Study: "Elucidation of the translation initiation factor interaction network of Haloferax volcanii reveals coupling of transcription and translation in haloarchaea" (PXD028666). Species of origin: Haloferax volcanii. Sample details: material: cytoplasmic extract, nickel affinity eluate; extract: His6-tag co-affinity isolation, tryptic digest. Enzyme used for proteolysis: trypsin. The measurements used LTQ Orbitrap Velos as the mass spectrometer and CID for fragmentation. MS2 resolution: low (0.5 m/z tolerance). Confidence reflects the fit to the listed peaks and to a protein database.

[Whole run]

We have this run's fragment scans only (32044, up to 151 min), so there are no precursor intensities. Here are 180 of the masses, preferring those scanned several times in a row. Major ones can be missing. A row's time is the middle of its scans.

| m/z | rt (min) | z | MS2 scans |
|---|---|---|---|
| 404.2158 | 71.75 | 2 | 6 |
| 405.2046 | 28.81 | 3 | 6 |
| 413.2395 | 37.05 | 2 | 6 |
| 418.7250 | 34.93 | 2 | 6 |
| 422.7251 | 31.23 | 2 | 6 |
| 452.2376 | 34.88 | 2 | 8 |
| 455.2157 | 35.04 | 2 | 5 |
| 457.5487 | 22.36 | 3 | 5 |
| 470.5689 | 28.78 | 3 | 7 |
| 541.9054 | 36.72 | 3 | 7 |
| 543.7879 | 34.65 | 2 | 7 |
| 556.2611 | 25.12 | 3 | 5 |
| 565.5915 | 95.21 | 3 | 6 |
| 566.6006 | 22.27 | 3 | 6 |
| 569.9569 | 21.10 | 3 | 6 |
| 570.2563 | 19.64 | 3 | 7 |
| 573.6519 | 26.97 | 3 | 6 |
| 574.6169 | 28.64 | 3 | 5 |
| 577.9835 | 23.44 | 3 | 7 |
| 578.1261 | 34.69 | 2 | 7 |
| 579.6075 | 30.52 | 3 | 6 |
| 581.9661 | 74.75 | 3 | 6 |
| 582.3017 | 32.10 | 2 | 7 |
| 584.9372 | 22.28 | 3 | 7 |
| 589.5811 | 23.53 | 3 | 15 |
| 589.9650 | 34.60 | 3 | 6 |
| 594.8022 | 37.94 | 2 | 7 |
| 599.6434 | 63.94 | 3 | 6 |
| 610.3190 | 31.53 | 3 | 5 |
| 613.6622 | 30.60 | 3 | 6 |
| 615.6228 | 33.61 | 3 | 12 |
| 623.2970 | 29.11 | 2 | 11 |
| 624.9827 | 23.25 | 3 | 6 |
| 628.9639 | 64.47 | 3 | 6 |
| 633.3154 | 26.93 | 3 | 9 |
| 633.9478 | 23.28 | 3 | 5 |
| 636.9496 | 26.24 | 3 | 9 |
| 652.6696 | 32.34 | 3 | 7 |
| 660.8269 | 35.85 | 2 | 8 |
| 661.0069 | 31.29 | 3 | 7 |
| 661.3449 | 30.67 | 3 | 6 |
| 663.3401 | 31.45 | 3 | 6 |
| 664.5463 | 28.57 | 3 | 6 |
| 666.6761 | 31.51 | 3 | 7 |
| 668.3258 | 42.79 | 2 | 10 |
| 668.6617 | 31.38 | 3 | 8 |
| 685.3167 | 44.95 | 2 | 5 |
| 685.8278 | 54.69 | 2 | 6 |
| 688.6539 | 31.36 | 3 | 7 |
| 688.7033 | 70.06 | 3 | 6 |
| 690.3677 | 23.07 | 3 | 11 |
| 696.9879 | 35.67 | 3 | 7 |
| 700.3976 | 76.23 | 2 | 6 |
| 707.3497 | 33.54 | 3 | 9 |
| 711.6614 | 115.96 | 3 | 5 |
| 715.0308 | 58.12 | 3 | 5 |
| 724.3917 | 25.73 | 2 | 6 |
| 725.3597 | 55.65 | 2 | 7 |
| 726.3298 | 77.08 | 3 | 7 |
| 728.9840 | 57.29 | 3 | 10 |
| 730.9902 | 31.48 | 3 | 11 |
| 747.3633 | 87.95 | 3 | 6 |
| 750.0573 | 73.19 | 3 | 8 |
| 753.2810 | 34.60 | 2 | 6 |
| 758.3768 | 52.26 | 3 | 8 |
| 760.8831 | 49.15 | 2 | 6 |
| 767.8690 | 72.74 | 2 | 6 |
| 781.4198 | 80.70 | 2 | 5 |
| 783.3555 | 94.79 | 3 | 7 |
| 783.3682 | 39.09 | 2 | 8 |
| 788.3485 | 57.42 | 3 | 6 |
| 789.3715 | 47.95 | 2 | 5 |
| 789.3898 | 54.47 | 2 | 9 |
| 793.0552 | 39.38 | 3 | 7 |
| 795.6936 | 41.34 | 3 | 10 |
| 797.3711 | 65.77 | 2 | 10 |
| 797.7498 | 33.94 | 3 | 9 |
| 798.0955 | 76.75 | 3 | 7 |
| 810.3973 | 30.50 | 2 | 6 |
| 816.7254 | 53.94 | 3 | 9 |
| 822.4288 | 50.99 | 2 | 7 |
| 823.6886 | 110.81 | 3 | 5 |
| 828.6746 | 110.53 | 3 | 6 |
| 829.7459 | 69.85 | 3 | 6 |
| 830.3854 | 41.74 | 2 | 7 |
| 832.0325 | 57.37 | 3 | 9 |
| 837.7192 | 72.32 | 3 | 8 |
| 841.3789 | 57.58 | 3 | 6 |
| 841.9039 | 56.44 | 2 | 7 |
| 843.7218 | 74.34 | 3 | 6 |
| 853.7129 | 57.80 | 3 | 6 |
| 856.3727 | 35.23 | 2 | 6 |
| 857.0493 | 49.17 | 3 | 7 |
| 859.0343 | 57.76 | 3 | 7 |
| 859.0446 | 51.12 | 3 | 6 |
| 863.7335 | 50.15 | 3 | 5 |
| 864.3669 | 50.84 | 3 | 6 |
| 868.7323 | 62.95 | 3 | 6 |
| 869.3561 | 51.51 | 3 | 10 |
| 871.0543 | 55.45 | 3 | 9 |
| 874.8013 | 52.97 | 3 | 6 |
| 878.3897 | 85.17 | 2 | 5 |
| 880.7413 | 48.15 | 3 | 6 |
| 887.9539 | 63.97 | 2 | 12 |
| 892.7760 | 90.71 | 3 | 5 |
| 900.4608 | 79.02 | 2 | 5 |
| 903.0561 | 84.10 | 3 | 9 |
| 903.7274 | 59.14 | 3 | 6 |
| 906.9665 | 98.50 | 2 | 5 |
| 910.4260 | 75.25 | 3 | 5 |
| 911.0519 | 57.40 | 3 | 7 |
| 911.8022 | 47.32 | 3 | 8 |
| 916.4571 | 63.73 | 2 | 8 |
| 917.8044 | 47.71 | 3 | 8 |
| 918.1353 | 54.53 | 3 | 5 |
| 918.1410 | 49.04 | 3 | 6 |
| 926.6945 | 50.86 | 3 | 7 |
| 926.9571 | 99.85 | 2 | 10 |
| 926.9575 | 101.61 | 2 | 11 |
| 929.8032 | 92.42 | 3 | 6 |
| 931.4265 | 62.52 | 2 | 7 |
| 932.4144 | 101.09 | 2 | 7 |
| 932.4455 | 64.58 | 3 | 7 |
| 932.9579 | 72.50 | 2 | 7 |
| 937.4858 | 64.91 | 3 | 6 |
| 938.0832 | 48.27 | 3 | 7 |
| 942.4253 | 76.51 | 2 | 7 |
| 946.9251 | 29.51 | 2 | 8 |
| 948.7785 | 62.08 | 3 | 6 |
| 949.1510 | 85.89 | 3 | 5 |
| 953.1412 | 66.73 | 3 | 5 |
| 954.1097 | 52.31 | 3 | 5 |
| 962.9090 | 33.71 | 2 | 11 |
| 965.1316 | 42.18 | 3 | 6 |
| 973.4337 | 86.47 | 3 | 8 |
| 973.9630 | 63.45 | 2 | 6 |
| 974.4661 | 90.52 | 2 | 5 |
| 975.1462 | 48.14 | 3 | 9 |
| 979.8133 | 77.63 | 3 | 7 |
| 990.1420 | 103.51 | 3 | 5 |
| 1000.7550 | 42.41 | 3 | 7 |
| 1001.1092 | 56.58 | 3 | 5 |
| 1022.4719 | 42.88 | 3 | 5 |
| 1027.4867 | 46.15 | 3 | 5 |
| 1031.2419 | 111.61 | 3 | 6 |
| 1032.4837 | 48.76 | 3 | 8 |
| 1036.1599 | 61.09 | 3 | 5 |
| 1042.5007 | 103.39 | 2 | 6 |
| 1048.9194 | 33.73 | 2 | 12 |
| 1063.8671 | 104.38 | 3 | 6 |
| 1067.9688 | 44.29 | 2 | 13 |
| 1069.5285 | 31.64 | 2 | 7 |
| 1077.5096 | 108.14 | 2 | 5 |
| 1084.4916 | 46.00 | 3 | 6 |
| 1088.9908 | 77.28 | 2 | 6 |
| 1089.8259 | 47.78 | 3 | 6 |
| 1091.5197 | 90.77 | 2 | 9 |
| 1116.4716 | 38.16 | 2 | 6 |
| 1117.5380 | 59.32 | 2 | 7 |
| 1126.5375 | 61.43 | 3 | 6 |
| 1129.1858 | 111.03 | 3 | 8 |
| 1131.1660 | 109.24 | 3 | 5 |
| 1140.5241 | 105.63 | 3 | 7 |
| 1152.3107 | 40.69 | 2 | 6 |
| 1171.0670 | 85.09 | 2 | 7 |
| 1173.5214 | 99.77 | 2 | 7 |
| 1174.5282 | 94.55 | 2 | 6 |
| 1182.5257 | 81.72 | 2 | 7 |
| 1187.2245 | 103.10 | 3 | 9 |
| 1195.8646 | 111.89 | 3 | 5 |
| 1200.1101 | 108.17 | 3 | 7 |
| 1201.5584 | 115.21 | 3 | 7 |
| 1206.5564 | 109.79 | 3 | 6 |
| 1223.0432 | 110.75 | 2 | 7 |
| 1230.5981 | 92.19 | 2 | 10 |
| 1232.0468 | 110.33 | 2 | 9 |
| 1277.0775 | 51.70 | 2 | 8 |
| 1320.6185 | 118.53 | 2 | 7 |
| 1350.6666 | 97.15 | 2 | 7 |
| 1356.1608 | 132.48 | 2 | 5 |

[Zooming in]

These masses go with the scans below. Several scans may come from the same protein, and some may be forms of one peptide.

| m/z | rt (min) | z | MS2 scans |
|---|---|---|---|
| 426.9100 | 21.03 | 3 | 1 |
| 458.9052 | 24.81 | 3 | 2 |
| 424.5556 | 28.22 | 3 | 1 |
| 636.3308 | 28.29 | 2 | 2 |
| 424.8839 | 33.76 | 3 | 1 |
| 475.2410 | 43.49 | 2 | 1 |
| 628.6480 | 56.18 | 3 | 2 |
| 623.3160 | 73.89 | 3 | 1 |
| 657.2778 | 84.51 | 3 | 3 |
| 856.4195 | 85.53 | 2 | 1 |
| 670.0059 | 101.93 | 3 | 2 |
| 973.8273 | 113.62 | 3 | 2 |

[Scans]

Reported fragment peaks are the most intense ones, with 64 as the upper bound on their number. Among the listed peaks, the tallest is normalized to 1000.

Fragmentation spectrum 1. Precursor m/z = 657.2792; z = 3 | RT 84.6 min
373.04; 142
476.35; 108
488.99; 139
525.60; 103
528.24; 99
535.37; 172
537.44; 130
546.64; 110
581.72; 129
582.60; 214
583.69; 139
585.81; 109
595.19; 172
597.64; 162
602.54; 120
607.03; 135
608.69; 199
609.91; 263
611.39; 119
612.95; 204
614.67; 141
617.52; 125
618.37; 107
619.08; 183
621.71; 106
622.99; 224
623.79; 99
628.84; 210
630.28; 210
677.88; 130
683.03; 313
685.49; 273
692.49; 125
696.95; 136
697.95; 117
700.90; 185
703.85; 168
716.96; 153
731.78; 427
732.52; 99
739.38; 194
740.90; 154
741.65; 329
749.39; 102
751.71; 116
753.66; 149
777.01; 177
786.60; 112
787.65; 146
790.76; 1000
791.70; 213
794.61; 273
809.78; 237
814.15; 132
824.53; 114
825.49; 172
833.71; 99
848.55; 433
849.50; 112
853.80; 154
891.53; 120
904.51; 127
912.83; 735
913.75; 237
Best match: RTDDHEEWFTYVDEQ (good)
Source protein: Branched-chain-amino-acid aminotransferase (ilvE, A0A6C0URC7)
Fragment matches: 535.37 = b8^2, 731.78 = b11-H2O^2, 740.90 = b11^2, 741.65 = y11^2, 790.76 = b12^2, 912.83 = b14^2

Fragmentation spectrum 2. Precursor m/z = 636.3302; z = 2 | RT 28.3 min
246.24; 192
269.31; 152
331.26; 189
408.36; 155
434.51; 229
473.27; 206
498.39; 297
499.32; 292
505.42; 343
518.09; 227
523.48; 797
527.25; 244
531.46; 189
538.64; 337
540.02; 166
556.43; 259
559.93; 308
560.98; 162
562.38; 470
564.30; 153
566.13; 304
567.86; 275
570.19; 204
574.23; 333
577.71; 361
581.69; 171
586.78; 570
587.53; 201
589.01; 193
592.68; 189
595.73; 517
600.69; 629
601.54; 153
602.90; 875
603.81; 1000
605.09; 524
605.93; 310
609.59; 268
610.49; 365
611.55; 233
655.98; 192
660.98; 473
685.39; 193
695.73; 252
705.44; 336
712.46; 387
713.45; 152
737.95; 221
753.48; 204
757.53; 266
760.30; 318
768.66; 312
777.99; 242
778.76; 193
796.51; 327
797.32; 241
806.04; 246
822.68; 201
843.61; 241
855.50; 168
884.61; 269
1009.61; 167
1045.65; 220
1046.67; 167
Best match: LITTMSNGAHAR (good)
Source protein: TetR/AcrR family transcriptional regulator (JK351_15490, A0A8T5CEM7)
Fragment matches: 246.24 = y2, 523.48 = y10^2, 712.46 = y7, 713.45 = y7 13C, 1045.65 = y10, 1046.67 = y10 13C

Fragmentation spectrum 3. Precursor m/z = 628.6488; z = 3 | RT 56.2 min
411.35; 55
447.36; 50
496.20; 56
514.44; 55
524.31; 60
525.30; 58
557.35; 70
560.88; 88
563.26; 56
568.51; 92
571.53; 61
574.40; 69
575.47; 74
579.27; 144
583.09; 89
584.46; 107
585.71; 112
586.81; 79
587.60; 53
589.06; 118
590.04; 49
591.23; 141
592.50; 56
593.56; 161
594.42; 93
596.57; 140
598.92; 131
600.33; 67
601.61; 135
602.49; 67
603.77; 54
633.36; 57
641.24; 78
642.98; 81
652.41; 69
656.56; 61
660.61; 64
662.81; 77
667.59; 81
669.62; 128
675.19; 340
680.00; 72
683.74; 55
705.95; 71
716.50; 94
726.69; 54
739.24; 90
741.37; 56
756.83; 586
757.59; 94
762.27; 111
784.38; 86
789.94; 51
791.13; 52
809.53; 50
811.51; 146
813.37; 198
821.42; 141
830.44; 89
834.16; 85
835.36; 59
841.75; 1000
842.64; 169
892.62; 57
Best match: TTGLYVNSM(+15.99)LAGEEARR (good)
Source protein: Branched-chain-amino-acid aminotransferase (ilvE, A0A6C0URC7)
Fragment matches: 568.51 = y10^2, 584.46 = b11^2, 675.19 = y12^2, 756.83 = y13^2, 813.37 = y14^2, 841.75 = y15^2

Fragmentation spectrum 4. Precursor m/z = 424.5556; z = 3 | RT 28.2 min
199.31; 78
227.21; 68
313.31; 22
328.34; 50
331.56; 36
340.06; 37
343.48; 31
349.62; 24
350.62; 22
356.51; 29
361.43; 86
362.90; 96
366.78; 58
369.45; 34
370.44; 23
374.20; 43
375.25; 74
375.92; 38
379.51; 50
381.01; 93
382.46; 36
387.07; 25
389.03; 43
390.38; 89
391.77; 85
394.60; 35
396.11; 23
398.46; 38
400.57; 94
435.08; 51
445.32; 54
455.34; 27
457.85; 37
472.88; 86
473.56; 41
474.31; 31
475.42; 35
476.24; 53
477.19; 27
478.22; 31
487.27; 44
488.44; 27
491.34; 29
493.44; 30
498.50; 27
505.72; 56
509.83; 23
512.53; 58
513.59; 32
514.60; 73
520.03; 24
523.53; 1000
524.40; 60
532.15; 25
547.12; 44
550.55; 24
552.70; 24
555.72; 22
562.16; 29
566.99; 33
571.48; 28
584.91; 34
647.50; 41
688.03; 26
Best match: LITTMSNGAHAR (good)
Source protein: TetR/AcrR family transcriptional regulator (JK351_15490, A0A8T5CEM7)
Fragment matches: 227.21 = b2, 381.01 = b7^2 or y11-H2O^3, 400.57 = b8-H2O^2, 472.88 = y9^2, 523.53 = y10^2

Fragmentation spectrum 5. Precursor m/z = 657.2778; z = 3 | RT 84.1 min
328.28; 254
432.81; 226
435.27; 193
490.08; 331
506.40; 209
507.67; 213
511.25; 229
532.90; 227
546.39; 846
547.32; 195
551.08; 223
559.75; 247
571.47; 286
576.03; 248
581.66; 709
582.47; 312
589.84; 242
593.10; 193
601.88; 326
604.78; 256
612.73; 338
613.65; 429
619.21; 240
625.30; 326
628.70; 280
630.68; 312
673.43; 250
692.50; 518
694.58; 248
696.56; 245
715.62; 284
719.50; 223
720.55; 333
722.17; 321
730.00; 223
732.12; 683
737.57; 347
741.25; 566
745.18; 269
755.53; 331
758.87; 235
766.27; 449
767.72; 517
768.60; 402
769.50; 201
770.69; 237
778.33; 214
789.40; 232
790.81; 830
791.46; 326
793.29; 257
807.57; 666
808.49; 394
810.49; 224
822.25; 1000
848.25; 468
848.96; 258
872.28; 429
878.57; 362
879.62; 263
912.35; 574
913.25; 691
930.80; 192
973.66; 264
Best match: RTDDHEEWFTYVDEQ (good)
Source protein: Branched-chain-amino-acid aminotransferase (ilvE, A0A6C0URC7)
Fragment matches: 490.08 = y4, 625.30 = b5, 848.25 = b13^2, 912.35 = b14^2

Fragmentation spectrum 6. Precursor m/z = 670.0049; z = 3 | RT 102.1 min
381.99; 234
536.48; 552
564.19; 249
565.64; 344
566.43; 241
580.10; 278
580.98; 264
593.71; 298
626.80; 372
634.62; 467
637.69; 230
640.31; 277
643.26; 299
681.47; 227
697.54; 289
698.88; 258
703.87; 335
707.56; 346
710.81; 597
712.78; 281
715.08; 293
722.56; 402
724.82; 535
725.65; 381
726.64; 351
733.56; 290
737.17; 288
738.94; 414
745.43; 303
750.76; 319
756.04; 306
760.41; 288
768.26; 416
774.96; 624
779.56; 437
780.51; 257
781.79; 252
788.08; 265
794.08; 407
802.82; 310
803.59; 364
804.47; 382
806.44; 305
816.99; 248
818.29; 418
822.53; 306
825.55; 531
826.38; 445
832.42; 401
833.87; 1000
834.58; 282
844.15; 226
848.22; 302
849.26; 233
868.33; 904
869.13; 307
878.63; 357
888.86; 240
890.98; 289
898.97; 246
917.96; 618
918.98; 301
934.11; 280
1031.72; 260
Best match: AAAEPAYEVEVVNEYVVR (good)
Source protein: Class I SAM-dependent methyltransferase family protein (JK351_10130, A0A8T5C2F1)
Fragment matches: 536.48 = y4, 737.17 = b14^2, 779.56 = y6, 780.51 = y6 13C, 803.59 = b8, 833.87 = y14^2, 868.33 = b16^2, 878.63 = y7, 1031.72 = b10

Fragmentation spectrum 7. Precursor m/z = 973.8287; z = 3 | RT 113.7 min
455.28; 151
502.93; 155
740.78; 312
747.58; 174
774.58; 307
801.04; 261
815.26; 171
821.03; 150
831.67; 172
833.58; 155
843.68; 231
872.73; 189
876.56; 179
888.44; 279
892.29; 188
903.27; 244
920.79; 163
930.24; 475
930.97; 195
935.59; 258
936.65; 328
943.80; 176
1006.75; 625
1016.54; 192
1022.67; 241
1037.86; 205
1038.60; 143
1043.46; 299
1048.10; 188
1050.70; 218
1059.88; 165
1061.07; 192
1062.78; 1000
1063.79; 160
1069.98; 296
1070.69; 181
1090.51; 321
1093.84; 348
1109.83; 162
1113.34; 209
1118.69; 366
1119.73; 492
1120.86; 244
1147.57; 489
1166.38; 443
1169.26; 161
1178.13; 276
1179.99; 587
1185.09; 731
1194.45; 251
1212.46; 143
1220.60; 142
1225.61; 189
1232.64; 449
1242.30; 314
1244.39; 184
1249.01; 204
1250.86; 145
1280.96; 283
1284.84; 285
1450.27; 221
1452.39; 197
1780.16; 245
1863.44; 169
Best match: NGYVEAIVLNKEGNVAEGPGENIFMVR (good)
Source protein: Branched-chain-amino-acid aminotransferase (ilvE, A0A6C0URC7)
Fragment matches: 801.04 = b15^2, 1006.75 = b20^2, 1037.86 = y19^2, 1062.78 = y9, 1063.79 = y9 13C, 1119.73 = y10, 1120.86 = y10 13C, 1185.09 = b23^2

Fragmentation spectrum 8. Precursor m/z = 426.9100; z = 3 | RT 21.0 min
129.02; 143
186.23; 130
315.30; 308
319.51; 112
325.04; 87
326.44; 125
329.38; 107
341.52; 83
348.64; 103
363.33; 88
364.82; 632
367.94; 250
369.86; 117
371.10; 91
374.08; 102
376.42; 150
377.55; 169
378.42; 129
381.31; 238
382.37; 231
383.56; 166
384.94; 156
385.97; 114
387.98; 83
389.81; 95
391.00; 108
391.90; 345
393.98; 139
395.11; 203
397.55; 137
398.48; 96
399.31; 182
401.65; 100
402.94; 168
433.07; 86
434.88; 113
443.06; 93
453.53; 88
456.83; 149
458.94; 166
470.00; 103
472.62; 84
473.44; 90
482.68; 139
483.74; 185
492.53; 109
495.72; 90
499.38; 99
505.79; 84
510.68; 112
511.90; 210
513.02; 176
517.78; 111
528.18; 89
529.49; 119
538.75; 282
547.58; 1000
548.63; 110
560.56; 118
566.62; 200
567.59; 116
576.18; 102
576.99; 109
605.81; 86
Best match: GKATIGNAGKFSK (good)
Source protein: Large ribosomal subunit protein eL42 (rpl44e, A0A558G7W9)
Fragment matches: 186.23 = b2, 376.42 = y7^2, 381.31 = y3, 511.90 = y10^2, 528.18 = b6, 547.58 = y11^2

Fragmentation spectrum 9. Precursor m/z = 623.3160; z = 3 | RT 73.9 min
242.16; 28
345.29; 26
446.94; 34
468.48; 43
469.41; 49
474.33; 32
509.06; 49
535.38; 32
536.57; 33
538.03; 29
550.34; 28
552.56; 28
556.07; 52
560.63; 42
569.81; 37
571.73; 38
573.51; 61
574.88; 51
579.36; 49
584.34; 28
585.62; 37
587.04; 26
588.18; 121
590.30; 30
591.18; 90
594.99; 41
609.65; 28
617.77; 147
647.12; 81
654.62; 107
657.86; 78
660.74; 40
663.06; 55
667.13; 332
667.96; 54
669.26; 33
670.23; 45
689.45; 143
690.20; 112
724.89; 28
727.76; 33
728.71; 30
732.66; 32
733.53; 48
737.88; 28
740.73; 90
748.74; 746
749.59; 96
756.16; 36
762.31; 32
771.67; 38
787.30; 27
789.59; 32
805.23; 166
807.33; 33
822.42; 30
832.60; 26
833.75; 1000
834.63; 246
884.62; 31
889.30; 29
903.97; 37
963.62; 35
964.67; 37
Relative to scan 3, the neutral mass is about 16.00 Da lighter. Moved by the same mass, divided by the ion's charge: that scan's y12^2 to 667.13, y13^2 to 748.74, y14^2 to 805.23, y15^2 to 833.75.
Best match: TTGLYVNSMLAGEEARR (good)
Source protein: Branched-chain-amino-acid aminotransferase (ilvE, A0A6C0URC7)
Fragment matches: 242.16 = b3-H2O, 667.13 = y12^2, 748.74 = y13^2, 805.23 = y14^2, 833.75 = y15^2

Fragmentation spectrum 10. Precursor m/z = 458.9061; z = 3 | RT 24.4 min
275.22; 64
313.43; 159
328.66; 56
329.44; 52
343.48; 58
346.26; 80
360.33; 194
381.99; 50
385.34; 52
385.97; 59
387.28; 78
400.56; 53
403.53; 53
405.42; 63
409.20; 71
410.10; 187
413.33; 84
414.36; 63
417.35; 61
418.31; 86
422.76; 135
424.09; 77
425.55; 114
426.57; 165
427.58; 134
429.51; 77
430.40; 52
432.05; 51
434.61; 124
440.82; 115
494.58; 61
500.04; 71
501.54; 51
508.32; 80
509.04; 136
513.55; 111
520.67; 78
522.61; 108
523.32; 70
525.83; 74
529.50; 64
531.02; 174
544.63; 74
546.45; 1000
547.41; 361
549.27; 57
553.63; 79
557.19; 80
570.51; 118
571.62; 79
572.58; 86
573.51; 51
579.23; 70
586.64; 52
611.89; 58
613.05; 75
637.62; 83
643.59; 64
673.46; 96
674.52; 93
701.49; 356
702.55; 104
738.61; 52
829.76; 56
Best match: TGRPTGMKWNAR (firm)
Source protein: Large ribosomal subunit protein eL42 (rpl44e, A0A558G7W9)
Fragment matches: 360.33 = y3, 403.53 = y6^2, 425.55 = y11^3, 432.05 = y7^2, 508.32 = b9^2, 513.55 = b5, 531.02 = y9^2, 546.45 = y4, 547.41 = y4 13C, 570.51 = b6, 637.62 = y11^2, 674.52 = y5, 701.49 = b7, 702.55 = b7 13C

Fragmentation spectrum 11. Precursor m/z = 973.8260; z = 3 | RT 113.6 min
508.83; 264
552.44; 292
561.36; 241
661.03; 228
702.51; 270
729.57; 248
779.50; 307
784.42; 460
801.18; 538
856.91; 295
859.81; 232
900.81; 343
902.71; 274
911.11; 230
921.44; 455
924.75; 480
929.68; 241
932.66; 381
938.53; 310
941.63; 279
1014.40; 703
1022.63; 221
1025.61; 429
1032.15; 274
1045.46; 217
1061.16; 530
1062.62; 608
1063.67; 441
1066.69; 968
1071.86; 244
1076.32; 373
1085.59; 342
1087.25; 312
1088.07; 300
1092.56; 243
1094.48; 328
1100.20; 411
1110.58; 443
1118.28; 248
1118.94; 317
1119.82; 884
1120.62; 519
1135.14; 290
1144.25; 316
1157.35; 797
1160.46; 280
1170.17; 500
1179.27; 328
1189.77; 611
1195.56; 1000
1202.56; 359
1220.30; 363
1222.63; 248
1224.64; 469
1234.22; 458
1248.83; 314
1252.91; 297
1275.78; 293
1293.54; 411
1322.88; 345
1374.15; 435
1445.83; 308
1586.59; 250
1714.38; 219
Best match: NGYVEAIVLNKEGNVAEGPGENIFMVR (good)
Source protein: Branched-chain-amino-acid aminotransferase (ilvE, A0A6C0URC7)
Fragment matches: 552.44 = y4, 779.50 = y6, 801.18 = b15^2, 859.81 = y16^2, 900.81 = b17^2, 929.68 = b18^2, 941.63 = b9-H2O, 1045.46 = y9-NH3 or a10, 1062.62 = y9, 1063.67 = y9 13C, 1087.25 = y20^2, 1179.27 = y22^2, 1248.83 = y11, 1293.54 = y24^2

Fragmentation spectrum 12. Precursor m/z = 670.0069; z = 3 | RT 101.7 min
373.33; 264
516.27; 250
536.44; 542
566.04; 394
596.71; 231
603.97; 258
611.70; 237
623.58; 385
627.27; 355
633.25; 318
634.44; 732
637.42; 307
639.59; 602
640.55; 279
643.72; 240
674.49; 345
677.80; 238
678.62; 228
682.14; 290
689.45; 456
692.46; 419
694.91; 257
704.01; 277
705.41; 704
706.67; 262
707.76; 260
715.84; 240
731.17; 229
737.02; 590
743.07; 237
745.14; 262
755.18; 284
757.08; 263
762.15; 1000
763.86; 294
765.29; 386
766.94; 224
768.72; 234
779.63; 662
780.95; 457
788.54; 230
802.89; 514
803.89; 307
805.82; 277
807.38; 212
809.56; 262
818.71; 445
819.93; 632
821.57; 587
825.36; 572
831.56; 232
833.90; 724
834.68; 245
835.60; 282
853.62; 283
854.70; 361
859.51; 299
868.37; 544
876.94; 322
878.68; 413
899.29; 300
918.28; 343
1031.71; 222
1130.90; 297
The same precursor as scan 6 and at about the same time. The peaks in common include that scan's b10, b14^2, b16^2, y4, y6, y7 and y14^2.
Best match: AAAEPAYEVEVVNEYVVR (good)
Source protein: Class I SAM-dependent methyltransferase family protein (JK351_10130, A0A8T5C2F1)
Fragment matches: 373.33 = y3, 516.27 = b10^2, 536.44 = y4, 566.04 = b11^2, 674.49 = b7, 737.02 = b14^2, 779.63 = y6, 809.56 = b15-H2O^2, 818.71 = b15^2, 833.90 = y14^2, 868.37 = b16^2, 878.68 = y7, 1031.71 = b10

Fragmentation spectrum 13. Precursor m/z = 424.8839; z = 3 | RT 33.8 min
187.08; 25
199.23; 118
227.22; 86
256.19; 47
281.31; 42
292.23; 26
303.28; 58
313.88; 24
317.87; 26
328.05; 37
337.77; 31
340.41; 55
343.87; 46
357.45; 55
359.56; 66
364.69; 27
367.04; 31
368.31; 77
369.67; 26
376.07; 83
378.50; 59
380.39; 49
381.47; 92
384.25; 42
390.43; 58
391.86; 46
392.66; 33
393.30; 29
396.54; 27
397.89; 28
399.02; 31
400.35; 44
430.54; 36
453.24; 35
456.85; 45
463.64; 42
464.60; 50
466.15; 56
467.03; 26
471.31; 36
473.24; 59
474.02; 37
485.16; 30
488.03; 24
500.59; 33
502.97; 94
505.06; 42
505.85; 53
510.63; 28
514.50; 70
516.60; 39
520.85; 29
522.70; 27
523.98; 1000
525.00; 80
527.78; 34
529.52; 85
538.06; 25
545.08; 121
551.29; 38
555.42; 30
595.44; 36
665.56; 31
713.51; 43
Best match: LITTMSN(+0.98)GAHAR (fair)
Source protein: TetR/AcrR family transcriptional regulator (JK351_15490, A0A8T5CEM7), if the peptide is right
Fragment matches: 199.23 = a2, 227.22 = b2, 381.47 = y11-H2O^3 or b7^2, 523.98 = y10^2

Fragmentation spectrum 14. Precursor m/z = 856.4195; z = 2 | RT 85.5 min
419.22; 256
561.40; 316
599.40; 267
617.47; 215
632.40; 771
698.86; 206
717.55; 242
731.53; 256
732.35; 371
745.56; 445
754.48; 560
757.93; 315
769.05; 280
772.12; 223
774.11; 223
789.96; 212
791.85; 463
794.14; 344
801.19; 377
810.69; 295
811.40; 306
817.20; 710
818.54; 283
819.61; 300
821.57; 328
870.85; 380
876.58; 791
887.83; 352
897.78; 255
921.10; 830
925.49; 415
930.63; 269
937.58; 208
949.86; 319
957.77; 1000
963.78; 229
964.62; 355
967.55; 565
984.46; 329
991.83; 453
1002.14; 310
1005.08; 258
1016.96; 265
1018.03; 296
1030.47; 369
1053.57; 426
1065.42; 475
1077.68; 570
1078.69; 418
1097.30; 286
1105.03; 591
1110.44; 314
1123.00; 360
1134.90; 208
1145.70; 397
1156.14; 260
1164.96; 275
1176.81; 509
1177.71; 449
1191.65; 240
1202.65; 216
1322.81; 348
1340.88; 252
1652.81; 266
Best match: TTGLYVNSMLAGEEAR (good)
Source protein: Branched-chain-amino-acid aminotransferase (ilvE, A0A6C0URC7)
Fragment matches: 561.40 = y5, 617.47 = b6-H2O, 632.40 = y6, 731.53 = b7-H2O, 745.56 = y7, 818.54 = b8-H2O, 876.58 = y8, 963.78 = y9, 967.55 = b9, 1077.68 = y10, 1078.69 = y10 13C, 1176.81 = y11, 1177.71 = y11 13C, 1191.65 = b12-NH3

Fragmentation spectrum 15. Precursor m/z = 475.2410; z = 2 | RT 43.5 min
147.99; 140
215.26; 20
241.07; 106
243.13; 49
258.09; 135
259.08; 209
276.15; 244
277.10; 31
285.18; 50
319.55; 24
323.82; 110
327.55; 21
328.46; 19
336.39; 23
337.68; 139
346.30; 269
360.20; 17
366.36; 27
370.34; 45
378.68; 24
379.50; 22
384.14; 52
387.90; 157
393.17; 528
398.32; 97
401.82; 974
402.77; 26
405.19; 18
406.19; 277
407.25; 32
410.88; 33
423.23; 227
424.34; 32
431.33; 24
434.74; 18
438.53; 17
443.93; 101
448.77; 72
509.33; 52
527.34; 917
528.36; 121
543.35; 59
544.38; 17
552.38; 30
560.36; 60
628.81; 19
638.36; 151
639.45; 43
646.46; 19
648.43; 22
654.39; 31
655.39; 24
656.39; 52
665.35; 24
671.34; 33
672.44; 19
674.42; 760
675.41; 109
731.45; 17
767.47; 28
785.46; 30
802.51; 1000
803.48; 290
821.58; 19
Best match: AGRLEFQE (good)
Source protein: Large ribosomal subunit protein eL42 (rpl44e, A0A558G7W9)
Fragment matches: 147.99 = y1, 258.09 = y2-H2O, 259.08 = y2-NH3, 276.15 = y2, 285.18 = b3, 337.68 = b6^2, 370.34 = a4, 398.32 = b4, 401.82 = b7^2, 406.19 = y3-NH3, 407.25 = y3-NH3 13C, 423.23 = y3, 424.34 = y3 13C, 509.33 = b5-H2O, 527.34 = b5, 528.36 = b5 13C, 552.38 = y4, 648.43 = y5-NH3, 656.39 = b6-H2O, 665.35 = y5, 674.42 = b6, 675.41 = b6 13C, 785.46 = b7-NH3, 802.51 = b7

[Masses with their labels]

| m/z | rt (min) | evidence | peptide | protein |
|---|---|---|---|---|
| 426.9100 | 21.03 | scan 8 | GKATIGNAGKFSK | rpl44e |
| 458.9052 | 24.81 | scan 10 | TGRPTGMKWNAR | rpl44e |
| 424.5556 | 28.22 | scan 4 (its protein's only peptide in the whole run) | LITTMSNGAHAR | TetR/AcrR family transcriptional regulator (A0A8T5CEM7) (rests on one peptide) |
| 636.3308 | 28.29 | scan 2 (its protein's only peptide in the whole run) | LITTMSNGAHAR | TetR/AcrR family transcriptional regulator (A0A8T5CEM7) (rests on one peptide) |
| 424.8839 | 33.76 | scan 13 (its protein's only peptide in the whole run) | LITTMSN(+0.98)GAHAR (uncertain) | TetR/AcrR family transcriptional regulator (A0A8T5CEM7), if the peptide is right (rests on one peptide) |
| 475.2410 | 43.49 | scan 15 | AGRLEFQE | rpl44e |
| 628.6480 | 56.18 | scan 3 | TTGLYVNSM(+15.99)LAGEEARR | ilvE |
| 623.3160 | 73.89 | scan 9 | TTGLYVNSMLAGEEARR | ilvE |
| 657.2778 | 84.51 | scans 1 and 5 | RTDDHEEWFTYVDEQ | ilvE |
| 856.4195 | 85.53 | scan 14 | TTGLYVNSMLAGEEAR | ilvE |
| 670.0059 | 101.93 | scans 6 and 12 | AAAEPAYEVEVVNEYVVR | Class I SAM-dependent methyltransferase family protein (A0A8T5C2F1) |
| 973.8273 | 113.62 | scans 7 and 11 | NGYVEAIVLNKEGNVAEGPGENIFMVR | ilvE |

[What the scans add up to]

- Scans 1, 3, 5, 7, 9, 11 and 14: 4 peptides of Branched-chain-amino-acid aminotransferase (ilvE, A0A6C0URC7). These scans cover residues 162-205 and 298-312 of its 312 residues.
- Scans 8, 10 and 15: 3 peptides of Large ribosomal subunit protein eL42 (rpl44e, A0A558G7W9). These scans cover residues 27-38, 43-55 and 86-93 of its 93 residues.